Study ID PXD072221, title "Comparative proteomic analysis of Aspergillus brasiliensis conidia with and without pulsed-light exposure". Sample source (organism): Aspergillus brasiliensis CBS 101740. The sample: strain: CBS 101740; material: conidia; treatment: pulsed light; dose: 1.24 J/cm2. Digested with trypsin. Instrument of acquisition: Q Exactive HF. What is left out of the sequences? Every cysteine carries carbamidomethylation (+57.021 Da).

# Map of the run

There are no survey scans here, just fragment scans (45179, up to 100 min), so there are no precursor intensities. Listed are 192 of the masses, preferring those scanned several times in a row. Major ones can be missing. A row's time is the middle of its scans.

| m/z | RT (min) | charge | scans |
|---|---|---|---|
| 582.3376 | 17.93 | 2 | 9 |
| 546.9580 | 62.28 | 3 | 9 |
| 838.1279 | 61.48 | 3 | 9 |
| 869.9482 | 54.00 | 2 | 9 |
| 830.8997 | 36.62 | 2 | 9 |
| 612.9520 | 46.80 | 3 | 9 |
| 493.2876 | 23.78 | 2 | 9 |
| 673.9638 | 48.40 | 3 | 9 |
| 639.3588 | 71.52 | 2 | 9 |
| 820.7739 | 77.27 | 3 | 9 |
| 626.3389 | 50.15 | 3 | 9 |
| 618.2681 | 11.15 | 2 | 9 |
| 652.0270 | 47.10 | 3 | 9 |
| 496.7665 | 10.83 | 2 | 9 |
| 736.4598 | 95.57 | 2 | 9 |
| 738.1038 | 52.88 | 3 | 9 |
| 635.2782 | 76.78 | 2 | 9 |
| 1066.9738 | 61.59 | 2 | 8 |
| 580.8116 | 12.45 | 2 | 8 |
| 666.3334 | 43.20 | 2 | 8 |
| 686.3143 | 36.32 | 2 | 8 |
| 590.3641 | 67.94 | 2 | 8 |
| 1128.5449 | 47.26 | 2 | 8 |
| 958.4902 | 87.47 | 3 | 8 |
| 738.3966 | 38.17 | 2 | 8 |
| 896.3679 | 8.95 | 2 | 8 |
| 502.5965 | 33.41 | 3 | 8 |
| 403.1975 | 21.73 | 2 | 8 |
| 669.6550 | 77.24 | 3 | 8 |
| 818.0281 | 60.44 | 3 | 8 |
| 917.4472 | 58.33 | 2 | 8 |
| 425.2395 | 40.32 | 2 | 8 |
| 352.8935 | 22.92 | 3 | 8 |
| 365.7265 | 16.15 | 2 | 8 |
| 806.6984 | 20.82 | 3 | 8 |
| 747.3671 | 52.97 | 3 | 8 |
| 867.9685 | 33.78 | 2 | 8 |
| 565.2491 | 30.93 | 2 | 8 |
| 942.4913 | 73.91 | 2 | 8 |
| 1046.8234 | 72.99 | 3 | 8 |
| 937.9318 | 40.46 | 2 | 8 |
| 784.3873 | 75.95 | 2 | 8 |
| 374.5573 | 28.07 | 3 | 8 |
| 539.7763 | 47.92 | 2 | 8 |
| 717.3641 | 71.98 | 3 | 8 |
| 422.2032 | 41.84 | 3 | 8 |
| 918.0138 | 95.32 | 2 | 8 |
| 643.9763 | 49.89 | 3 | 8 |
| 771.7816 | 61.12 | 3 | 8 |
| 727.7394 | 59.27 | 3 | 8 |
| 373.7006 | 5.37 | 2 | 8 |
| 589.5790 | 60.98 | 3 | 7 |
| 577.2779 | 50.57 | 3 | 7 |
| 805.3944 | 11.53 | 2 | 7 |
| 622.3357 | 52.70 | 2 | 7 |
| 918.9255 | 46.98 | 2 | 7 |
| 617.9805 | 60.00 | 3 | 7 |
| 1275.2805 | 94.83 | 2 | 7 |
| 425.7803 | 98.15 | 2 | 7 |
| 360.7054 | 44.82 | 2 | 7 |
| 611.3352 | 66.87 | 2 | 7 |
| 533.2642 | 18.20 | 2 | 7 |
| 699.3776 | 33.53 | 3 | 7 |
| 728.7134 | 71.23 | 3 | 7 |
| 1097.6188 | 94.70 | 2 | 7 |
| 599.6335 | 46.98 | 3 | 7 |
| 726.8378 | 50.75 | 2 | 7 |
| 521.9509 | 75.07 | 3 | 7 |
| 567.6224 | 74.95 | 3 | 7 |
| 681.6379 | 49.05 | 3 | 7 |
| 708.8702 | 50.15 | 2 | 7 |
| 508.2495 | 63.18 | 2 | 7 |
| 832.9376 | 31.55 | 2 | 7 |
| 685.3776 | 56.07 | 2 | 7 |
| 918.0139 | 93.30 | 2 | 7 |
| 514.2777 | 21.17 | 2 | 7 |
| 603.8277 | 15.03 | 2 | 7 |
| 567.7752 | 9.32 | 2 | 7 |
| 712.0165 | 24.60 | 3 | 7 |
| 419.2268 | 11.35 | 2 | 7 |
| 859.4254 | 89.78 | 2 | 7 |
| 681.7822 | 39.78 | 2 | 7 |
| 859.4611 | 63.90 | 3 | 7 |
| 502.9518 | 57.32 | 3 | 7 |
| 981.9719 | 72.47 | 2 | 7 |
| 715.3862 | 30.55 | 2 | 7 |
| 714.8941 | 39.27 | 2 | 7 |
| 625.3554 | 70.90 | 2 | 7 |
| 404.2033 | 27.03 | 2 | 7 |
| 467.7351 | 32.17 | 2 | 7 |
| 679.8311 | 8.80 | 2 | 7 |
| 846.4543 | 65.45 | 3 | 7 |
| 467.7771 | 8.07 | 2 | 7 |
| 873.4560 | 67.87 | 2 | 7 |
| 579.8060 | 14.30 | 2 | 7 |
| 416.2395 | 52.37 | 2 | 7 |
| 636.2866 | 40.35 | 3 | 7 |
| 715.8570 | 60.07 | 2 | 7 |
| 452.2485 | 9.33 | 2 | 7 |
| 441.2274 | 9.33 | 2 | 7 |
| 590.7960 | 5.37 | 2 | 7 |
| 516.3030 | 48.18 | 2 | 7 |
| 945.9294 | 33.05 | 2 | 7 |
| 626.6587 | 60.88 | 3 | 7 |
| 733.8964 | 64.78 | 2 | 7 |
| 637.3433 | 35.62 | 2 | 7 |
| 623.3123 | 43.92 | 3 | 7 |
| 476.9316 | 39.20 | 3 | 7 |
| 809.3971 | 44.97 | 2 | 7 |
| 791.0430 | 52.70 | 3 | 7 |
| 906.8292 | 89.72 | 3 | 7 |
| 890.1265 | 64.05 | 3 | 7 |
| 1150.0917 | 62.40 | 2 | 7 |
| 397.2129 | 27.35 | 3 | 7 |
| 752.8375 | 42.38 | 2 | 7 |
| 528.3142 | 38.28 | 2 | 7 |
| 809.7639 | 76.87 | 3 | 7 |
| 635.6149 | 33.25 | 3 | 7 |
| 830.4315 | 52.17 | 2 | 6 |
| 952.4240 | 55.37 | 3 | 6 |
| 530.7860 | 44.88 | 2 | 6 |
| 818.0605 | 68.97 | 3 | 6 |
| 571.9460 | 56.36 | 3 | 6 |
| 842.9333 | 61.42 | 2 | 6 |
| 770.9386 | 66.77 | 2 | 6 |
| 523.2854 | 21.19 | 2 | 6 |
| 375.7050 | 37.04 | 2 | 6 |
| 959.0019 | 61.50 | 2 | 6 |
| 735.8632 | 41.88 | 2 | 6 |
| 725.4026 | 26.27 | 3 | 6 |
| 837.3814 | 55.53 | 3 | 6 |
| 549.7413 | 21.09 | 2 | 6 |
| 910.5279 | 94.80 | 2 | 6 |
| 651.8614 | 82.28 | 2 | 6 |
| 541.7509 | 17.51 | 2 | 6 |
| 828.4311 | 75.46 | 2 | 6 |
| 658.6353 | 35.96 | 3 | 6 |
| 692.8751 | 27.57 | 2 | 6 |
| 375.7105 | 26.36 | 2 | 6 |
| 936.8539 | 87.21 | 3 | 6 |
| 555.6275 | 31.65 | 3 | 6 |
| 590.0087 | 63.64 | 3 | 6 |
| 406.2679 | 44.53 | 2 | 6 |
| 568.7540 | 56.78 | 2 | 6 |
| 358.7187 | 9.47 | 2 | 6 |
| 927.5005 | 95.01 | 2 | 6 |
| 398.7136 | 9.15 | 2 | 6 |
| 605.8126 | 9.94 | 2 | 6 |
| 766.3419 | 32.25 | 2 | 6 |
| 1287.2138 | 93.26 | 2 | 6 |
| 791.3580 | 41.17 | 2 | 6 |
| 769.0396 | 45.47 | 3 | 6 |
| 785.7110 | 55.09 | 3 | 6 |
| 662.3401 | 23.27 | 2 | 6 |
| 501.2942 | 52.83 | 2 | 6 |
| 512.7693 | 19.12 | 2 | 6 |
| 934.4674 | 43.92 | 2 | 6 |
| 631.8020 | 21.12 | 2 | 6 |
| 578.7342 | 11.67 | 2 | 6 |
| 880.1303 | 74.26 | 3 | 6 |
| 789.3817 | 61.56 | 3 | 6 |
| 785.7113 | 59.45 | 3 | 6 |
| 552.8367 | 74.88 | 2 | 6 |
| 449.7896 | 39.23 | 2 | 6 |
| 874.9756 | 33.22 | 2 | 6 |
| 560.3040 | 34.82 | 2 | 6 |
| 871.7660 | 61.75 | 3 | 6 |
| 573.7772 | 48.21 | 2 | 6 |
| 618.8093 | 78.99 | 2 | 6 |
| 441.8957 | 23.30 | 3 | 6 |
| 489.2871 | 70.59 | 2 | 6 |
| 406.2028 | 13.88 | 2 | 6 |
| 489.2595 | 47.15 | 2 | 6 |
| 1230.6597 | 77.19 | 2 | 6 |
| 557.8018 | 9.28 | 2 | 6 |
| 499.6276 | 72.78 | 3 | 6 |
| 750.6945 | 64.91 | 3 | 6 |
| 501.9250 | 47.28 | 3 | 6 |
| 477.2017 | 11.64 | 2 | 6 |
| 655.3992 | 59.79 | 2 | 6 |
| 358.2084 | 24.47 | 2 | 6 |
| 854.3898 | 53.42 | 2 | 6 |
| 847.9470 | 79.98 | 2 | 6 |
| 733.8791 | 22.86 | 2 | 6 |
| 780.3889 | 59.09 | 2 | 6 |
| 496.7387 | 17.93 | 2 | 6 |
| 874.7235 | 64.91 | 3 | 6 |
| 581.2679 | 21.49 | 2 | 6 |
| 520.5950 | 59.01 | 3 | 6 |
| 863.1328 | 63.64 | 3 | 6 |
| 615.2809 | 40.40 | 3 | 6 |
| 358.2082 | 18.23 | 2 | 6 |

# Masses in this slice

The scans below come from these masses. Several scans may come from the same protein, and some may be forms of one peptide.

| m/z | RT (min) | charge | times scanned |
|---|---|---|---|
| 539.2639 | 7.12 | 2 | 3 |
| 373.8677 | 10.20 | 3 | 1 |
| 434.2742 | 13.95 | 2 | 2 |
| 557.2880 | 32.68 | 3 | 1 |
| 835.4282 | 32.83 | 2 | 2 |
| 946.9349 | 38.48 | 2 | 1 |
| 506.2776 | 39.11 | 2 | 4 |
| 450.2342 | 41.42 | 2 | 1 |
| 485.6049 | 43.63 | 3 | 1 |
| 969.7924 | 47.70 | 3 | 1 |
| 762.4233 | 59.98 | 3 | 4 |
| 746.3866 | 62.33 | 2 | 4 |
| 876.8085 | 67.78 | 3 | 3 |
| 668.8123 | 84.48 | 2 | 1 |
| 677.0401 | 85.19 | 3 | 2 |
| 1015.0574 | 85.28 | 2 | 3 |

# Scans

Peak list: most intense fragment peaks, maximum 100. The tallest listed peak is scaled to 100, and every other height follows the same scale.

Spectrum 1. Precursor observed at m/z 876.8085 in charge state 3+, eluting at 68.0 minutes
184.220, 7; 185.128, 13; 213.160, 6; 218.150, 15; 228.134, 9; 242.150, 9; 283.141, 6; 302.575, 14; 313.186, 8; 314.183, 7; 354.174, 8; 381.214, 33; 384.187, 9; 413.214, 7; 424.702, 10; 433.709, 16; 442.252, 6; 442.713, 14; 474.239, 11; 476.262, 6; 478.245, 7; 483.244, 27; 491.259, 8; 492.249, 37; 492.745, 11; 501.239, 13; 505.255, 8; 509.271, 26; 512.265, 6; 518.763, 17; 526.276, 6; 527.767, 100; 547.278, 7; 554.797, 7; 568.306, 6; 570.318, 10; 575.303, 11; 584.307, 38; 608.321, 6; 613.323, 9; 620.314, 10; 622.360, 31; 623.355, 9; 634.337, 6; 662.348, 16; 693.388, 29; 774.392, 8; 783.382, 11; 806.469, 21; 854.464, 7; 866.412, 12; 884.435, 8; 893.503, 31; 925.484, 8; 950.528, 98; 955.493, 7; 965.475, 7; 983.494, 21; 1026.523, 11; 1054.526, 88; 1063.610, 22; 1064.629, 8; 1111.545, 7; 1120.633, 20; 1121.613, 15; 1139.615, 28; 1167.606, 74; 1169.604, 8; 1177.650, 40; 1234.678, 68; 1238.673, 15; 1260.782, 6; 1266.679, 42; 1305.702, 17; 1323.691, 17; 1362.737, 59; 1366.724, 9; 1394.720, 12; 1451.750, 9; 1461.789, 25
Annotation:
ion	m/z
int. AI	185.128
int. IV	213.160
y2	218.150
int. VGA	228.134
int. LQ	242.150
int. PGQ	283.141
int. ALQ	313.186
y3	381.214
int. PGQT	384.187
b9-H2O(2+)	433.709
b9(2+)	442.713
b10-H2O(2+)	483.244
y4-H2O	491.259
b10(2+)	492.249
b5	501.239
y4	509.271
b11-H2O(2+)	518.763
b11(2+)	527.767
b12-H2O(2+)	575.303
b12(2+)	584.307
y5	622.360
b14(2+)	662.348
y6	693.388
b18-H2O(2+)	774.392
b8	783.382
y7	806.469
b9-H2O	866.412
b9	884.435
y8	893.503
y9	950.528
a10	955.493
b10-H2O	965.475
b10	983.494
a11	1026.523
b11	1054.526
y10	1063.610
y11	1120.633
a12	1139.615
b12	1167.606
y12	1177.650
y13	1234.678
a13	1238.673
b13	1266.679
y14	1305.702
b14	1323.691
y15	1362.737
b15	1394.720
b16	1451.750
y16	1461.789
Best match: ESGARPGQTVAIVGAGGGLGSLALQYAK, confident

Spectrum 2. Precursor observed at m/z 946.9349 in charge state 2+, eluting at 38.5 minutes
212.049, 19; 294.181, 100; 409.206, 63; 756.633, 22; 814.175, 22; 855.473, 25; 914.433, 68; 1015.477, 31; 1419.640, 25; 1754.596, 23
Annotation:
ion	m/z
y2	294.181
y3	409.206
precursor-CH4SO(2+)	914.433
y9	1015.477
Best match: KAM(+15.99)CEQLGSEAYVDFK at M+1, tentative

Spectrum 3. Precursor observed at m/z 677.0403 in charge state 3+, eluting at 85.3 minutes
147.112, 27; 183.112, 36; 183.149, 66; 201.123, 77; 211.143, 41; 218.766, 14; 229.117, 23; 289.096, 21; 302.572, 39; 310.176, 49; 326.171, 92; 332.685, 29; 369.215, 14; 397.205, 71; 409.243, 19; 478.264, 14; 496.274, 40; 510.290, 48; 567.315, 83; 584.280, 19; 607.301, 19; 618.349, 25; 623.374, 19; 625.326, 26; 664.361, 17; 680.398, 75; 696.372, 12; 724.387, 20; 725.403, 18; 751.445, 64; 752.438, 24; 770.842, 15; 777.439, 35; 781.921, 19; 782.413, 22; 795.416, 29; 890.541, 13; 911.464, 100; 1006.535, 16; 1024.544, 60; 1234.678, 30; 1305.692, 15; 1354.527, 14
Annotation:
ion	m/z
y1	147.112
int. PL-CO	183.149
a2	201.123
int. PL	211.143
b2	229.117
int. CAG	289.096
y2	310.176
b3	326.171
int. PLDA	397.205
y3	409.243
int. PLDAV	496.274
y4	510.290
int. PLDAVA	567.315
b6-H2O	607.301
y5	623.374
b6	625.326
y6	680.398
b7	724.387
b8	795.416
y8	911.464
y9-H2O	1006.535
y9	1024.544
y11	1234.678
Best match: EVPLDAVAPILCAGITVYK, confident

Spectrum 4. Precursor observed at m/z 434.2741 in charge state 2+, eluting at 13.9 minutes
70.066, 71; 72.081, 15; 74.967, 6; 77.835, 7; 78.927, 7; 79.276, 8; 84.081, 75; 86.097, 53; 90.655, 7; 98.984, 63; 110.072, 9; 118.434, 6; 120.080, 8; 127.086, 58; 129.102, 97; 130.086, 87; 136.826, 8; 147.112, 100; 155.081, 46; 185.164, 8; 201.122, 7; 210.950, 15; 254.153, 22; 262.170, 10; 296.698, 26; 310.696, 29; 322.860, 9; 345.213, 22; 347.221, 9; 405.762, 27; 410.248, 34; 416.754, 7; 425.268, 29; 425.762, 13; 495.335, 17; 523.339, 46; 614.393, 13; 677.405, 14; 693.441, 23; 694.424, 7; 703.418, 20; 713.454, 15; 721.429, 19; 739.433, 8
Annotation:
ion	m/z
imm. P	70.066
imm. V	72.081
imm. K-NH3	84.081
imm. L/I	86.097
a2	127.086
y1-H2O	129.102
y1-NH3	130.086
y1	147.112
b2	155.081
b3	254.153
b5(2+)	262.170
b6(2+)	310.696
y3	345.213
y7(2+)	405.762
b4	410.248
precursor-H2O(2+)	425.268
precursor-NH3(2+)	425.762
a5	495.335
b5	523.339
y5	614.393
a7	693.441
b7-H2O	703.418
y6	713.454
b7	721.429
Best match: GPVRLPTK, confident

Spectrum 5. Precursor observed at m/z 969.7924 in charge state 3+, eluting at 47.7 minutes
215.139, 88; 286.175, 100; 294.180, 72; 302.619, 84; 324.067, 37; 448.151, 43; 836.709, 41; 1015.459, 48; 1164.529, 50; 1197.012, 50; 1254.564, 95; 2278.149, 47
Annotation:
ion	m/z
b2	215.139
b3	286.175
y2	294.180
y9	1015.459
Best match: TIAIDGGEEKKAM(+15.99)CEQLGSEAYVDFK at M+2, tentative

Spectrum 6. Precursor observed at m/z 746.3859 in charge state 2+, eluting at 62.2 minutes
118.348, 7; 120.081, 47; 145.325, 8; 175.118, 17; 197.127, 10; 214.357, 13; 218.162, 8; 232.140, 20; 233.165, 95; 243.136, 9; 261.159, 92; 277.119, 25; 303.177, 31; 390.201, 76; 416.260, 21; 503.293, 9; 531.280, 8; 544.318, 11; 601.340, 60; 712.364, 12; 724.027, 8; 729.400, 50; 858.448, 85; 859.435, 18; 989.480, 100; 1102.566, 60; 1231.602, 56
Annotation:
ion	m/z
imm. F	120.081
y1	175.118
y2	232.140
a2	233.165
b2	261.159
int. FE	277.119
y3	303.177
b3	390.201
y4	416.260
y5	544.318
y6	601.340
y7	729.400
y8	858.448
y9	989.480
y10	1102.566
y11	1231.602
Best match: IFELMEQGQIAGR, confident

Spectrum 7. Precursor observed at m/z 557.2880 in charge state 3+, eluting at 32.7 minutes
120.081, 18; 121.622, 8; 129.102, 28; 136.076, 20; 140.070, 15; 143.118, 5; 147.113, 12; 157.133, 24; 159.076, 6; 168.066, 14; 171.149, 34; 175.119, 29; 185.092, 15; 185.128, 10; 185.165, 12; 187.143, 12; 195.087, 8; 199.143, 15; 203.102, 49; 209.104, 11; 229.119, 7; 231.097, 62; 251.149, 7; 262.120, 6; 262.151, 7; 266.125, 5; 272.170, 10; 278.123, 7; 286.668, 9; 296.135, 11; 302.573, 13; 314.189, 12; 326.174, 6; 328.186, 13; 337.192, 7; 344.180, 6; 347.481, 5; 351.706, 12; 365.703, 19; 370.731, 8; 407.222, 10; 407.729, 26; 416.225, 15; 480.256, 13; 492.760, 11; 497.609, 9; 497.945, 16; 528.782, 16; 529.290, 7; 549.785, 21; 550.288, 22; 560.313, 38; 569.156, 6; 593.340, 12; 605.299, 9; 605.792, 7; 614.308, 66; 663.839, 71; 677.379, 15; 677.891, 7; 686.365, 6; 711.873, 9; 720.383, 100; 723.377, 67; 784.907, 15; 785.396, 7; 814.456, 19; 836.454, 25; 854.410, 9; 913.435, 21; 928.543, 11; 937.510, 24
Annotation:
ion	m/z
y1	175.119
a2	203.102
b2	231.097
y2	272.170
b3-H2O	326.174
b3	344.180
y8(2+)	492.760
y9(2+)	549.785
y9(2+) iso1	550.288
y10-H2O(2+)	605.299
y10-NH3(2+)	605.792
y10(2+)	614.308
y11(2+)	663.839
y12-NH3(2+)	711.873
y12(2+)	720.383
y13(2+)	784.907
y7-NH3	854.410
Best match: TELVENLEEGQRPR, confident
Further peaks fit a co-eluting peptide: TGHALLHTLYGQSLR (3+, m/z 556.31): b2 159.076, b3 296.135, b5 480.256, y5 560.313, b6 593.340, y6 723.377, y7 836.454, y8 937.510

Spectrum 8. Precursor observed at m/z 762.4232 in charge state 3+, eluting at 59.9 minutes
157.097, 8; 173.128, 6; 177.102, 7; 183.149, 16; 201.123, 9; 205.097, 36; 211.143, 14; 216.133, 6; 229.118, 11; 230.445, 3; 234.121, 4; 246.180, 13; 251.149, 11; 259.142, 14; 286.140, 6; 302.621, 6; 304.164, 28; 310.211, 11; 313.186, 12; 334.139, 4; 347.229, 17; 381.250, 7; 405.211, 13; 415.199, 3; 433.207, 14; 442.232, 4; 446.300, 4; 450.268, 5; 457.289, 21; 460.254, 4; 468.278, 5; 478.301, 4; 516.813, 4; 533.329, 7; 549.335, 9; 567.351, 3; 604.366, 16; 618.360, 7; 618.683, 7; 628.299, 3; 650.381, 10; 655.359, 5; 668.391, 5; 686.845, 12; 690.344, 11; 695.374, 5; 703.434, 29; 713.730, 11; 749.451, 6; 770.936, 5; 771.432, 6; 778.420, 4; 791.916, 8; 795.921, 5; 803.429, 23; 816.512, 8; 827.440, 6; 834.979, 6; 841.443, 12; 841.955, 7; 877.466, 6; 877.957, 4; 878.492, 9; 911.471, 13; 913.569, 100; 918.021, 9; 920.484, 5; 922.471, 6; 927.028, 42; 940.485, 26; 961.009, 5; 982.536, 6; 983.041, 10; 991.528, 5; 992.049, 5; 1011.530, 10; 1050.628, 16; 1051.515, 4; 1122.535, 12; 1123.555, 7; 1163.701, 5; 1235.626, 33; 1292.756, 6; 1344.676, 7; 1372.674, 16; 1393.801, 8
Annotation: none
Best match: not identified

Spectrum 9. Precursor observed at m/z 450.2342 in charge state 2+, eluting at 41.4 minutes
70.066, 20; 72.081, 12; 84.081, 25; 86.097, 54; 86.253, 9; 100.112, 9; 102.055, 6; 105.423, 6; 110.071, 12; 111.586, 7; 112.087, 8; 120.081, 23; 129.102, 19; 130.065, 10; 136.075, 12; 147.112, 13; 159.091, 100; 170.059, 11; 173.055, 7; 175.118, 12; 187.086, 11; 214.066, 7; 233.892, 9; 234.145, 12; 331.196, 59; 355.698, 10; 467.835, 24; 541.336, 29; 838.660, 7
Annotation:
ion	m/z
imm. P	70.066
imm. K-NH3	84.081
imm. L/I	86.097
y1-H2O	129.102
y1	147.112
imm. W	159.091
b2	173.055
y2	234.145
y3	331.196
y6-NH3(2+)	355.698
y5	541.336
Best match: GDWPLPSK, confident

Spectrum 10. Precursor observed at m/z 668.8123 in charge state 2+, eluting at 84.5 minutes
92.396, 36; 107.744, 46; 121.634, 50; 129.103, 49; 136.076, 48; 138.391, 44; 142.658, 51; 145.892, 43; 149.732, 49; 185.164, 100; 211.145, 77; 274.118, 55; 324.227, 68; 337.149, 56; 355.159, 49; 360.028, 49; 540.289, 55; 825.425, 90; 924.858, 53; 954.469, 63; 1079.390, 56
Annotation:
ion	m/z
y4	540.289
y7	825.425
y8	954.469
Best match: (-17.03)-QDGVEAVDFFAR, fairly confident

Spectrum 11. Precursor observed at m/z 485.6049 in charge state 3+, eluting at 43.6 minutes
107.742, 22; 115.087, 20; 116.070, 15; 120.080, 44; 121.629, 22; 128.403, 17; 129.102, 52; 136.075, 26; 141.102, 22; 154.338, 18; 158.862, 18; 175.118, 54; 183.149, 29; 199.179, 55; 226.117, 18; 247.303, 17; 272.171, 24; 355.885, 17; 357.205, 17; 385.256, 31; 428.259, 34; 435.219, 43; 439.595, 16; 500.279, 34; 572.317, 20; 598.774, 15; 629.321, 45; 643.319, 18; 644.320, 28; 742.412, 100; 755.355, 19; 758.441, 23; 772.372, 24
Annotation:
ion	m/z
imm. F	120.080
a2	141.102
y1	175.118
y2	272.171
b7(2+)	357.205
y3	385.256
y4	500.279
y5	629.321
y6	742.412
Best match: APFKTAPLEDLPR, confident

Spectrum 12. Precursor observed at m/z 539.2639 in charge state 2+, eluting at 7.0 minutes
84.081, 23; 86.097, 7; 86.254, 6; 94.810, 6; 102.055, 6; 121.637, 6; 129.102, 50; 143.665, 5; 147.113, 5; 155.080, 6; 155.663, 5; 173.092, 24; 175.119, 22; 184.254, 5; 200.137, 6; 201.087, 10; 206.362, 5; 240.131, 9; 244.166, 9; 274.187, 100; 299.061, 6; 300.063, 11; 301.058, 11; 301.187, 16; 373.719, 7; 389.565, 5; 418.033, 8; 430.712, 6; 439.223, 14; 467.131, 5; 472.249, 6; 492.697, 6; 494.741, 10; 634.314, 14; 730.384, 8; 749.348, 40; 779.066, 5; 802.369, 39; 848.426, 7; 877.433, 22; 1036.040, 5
Annotation:
ion	m/z
imm. K-NH3	84.081
imm. E	102.055
y1-H2O	129.102
y1	147.113
a2	173.092
b2	201.087
y2	244.166
y3	301.187
y8-NH3(2+)	430.712
y8(2+)	439.223
y9-H2O(2+)	494.741
y6	634.314
y7	749.348
y8	877.433
Best match: AEKDFGEGPK, confident

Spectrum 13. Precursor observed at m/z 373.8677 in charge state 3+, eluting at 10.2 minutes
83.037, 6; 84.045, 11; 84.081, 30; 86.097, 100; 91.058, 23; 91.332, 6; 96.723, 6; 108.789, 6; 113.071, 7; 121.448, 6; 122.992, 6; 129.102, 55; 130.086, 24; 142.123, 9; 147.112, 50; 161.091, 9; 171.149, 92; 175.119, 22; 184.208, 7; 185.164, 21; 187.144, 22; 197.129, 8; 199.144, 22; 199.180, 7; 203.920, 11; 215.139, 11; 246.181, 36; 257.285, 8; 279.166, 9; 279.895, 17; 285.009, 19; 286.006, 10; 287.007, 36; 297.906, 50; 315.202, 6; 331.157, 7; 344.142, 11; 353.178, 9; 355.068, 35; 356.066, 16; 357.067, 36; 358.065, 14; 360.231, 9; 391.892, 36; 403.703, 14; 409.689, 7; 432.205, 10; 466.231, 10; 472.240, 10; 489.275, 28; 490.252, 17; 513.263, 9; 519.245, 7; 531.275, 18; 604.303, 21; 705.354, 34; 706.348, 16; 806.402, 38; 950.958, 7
Annotation:
ion	m/z
imm. E-H2O	84.045
imm. K-NH3	84.081
y1-H2O	129.102
y1-NH3	130.086
y1	147.112
a2	161.091
y2	246.181
b4	432.205
y4-H2O	472.240
y4	490.252
b5-H2O	513.263
b5	531.275
Best match: TSKDVVEDVK, confident
Further peaks fit a co-eluting peptide: VVITTDEGKR (3+, m/z 373.21): y1 175.119, b2 199.144, y3 360.231, y4 489.275, y5 604.303, y6 705.354, y7 806.402

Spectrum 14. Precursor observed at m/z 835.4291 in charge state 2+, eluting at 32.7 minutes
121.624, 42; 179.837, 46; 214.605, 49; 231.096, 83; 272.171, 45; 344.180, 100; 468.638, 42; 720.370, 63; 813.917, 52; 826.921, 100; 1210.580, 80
The same neutral mass as scan 7, in a different charge state and at about the same time. Shared peaks include that scan's b2, b3, y2 and y12(2+).
Annotation:
ion	m/z
b2	231.096
y2	272.171
b3	344.180
y12(2+)	720.370
precursor-NH3(2+)	826.921
y10-NH3	1210.580
Best match: TELVENLEEGQRPR, tentative

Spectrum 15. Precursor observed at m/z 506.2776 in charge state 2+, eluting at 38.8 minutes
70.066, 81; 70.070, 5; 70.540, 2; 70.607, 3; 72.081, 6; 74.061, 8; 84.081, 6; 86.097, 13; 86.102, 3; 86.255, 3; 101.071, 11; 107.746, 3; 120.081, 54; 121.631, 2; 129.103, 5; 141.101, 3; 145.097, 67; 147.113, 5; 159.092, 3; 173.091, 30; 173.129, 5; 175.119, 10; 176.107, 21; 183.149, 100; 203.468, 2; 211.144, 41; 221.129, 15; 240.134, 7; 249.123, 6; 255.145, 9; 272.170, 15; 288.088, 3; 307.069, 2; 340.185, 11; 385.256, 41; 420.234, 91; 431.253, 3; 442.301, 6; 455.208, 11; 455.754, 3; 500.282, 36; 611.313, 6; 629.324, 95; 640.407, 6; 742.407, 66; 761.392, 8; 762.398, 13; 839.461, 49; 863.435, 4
Relative to scan 11, this peptide measures about 443.25 Da lighter. Recurring here: that scan's y1, y2, y3, y4, y5 and y6.
Annotation:
ion	m/z
imm. P	70.066
a1	74.061
imm. L/I	86.097
a2	145.097
b2	173.091
y1	175.119
int. PL-CO	183.149
int. PL	211.144
y2-NH3	255.145
y2	272.170
int. PLE	340.185
y3	385.256
y7(2+)	420.234
y8(2+)	455.754
y4	500.282
y5-H2O	611.313
y5	629.324
y6	742.407
y7	839.461
Best match: TAPLEDLPR, confident

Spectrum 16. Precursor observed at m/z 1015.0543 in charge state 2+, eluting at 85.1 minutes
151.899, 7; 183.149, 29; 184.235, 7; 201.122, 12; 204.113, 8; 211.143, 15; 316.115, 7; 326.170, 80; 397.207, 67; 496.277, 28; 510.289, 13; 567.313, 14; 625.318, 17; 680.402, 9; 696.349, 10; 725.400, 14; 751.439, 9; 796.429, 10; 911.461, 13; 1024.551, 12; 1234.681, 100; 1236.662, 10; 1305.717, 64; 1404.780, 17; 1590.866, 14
The same neutral mass as scan 3, in a different charge state and at about the same time. Recurring here: scan 3's b3, b6, y4, y6, y8, y9 and y11.
Annotation:
ion	m/z
int. PL-CO	183.149
a2	201.122
int. PL	211.143
b3	326.170
int. PLDA	397.207
int. PLDAV	496.277
y4	510.289
int. PLDAVA	567.313
b6	625.318
y6	680.402
y7	751.439
y8	911.461
y9	1024.551
y11	1234.681
y12	1305.717
y13	1404.780
y15	1590.866
Best match: EVPLDAVAPILCAGITVYK, confident

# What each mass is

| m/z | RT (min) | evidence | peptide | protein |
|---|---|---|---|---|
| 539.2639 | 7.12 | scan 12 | AEKDFGEGPK | Small ribosomal subunit protein uS10 domain-containing protein (A0A1L9UM08) |
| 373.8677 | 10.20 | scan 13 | TSKDVVEDVK | alcohol dehydrogenase (A0A1L9UAX2) |
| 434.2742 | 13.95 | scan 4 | GPVRLPTK | Small ribosomal subunit protein uS10 domain-containing protein (A0A1L9UM08) |
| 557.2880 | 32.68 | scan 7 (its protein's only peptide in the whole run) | TELVENLEEGQRPR | ABM domain-containing protein (A0A1L9V1K5) (rests on one peptide) |
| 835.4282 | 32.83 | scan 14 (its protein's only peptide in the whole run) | TELVENLEEGQRPR (uncertain) | ABM domain-containing protein (A0A1L9V1K5), if the peptide is right (rests on one peptide) |
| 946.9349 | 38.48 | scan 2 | KAM(+15.99)CEQLGSEAYVDFK at M+1 (uncertain) | alcohol dehydrogenase (A0A1L9UAX2), if the peptide is right |
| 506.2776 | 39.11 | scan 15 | TAPLEDLPR | alcohol dehydrogenase (A0A1L9UAX2) |
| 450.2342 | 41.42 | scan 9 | GDWPLPSK | alcohol dehydrogenase (A0A1L9UAX2) |
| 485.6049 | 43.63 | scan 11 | APFKTAPLEDLPR | alcohol dehydrogenase (A0A1L9UAX2) |
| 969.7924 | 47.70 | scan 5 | TIAIDGGEEKKAM(+15.99)CEQLGSEAYVDFK at M+2 (uncertain) | alcohol dehydrogenase (A0A1L9UAX2), if the peptide is right |
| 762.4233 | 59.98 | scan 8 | unlabelled | - |
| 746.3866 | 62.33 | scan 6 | IFELMEQGQIAGR | alcohol dehydrogenase (A0A1L9UAX2) |
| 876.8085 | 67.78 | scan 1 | ESGARPGQTVAIVGAGGGLGSLALQYAK | alcohol dehydrogenase (A0A1L9UAX2) |
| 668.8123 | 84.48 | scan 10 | (-17.03)-QDGVEAVDFFAR | alcohol dehydrogenase (A0A1L9UAX2) |
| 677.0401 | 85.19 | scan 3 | EVPLDAVAPILCAGITVYK | alcohol dehydrogenase (A0A1L9UAX2) |
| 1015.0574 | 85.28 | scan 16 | EVPLDAVAPILCAGITVYK | alcohol dehydrogenase (A0A1L9UAX2) |

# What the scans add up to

- Scans 1, 3, 6, 9, 10, 11, 13, 15 and 16: 8 peptides of alcohol dehydrogenase (ASPBRDRAFT_58052, A0A1L9UAX2). These scans cover residues 53-60, 143-161, 165-192, 224-233, 302-313 and 318-343 of its 350 residues. Scans 2 and 5 may belong here too.
- Scans 4 and 12: 2 peptides of Small ribosomal subunit protein uS10 domain-containing protein (ASPBRDRAFT_42462, A0A1L9UM08). These scans cover residues 6-15 and 51-58 of its 116 residues.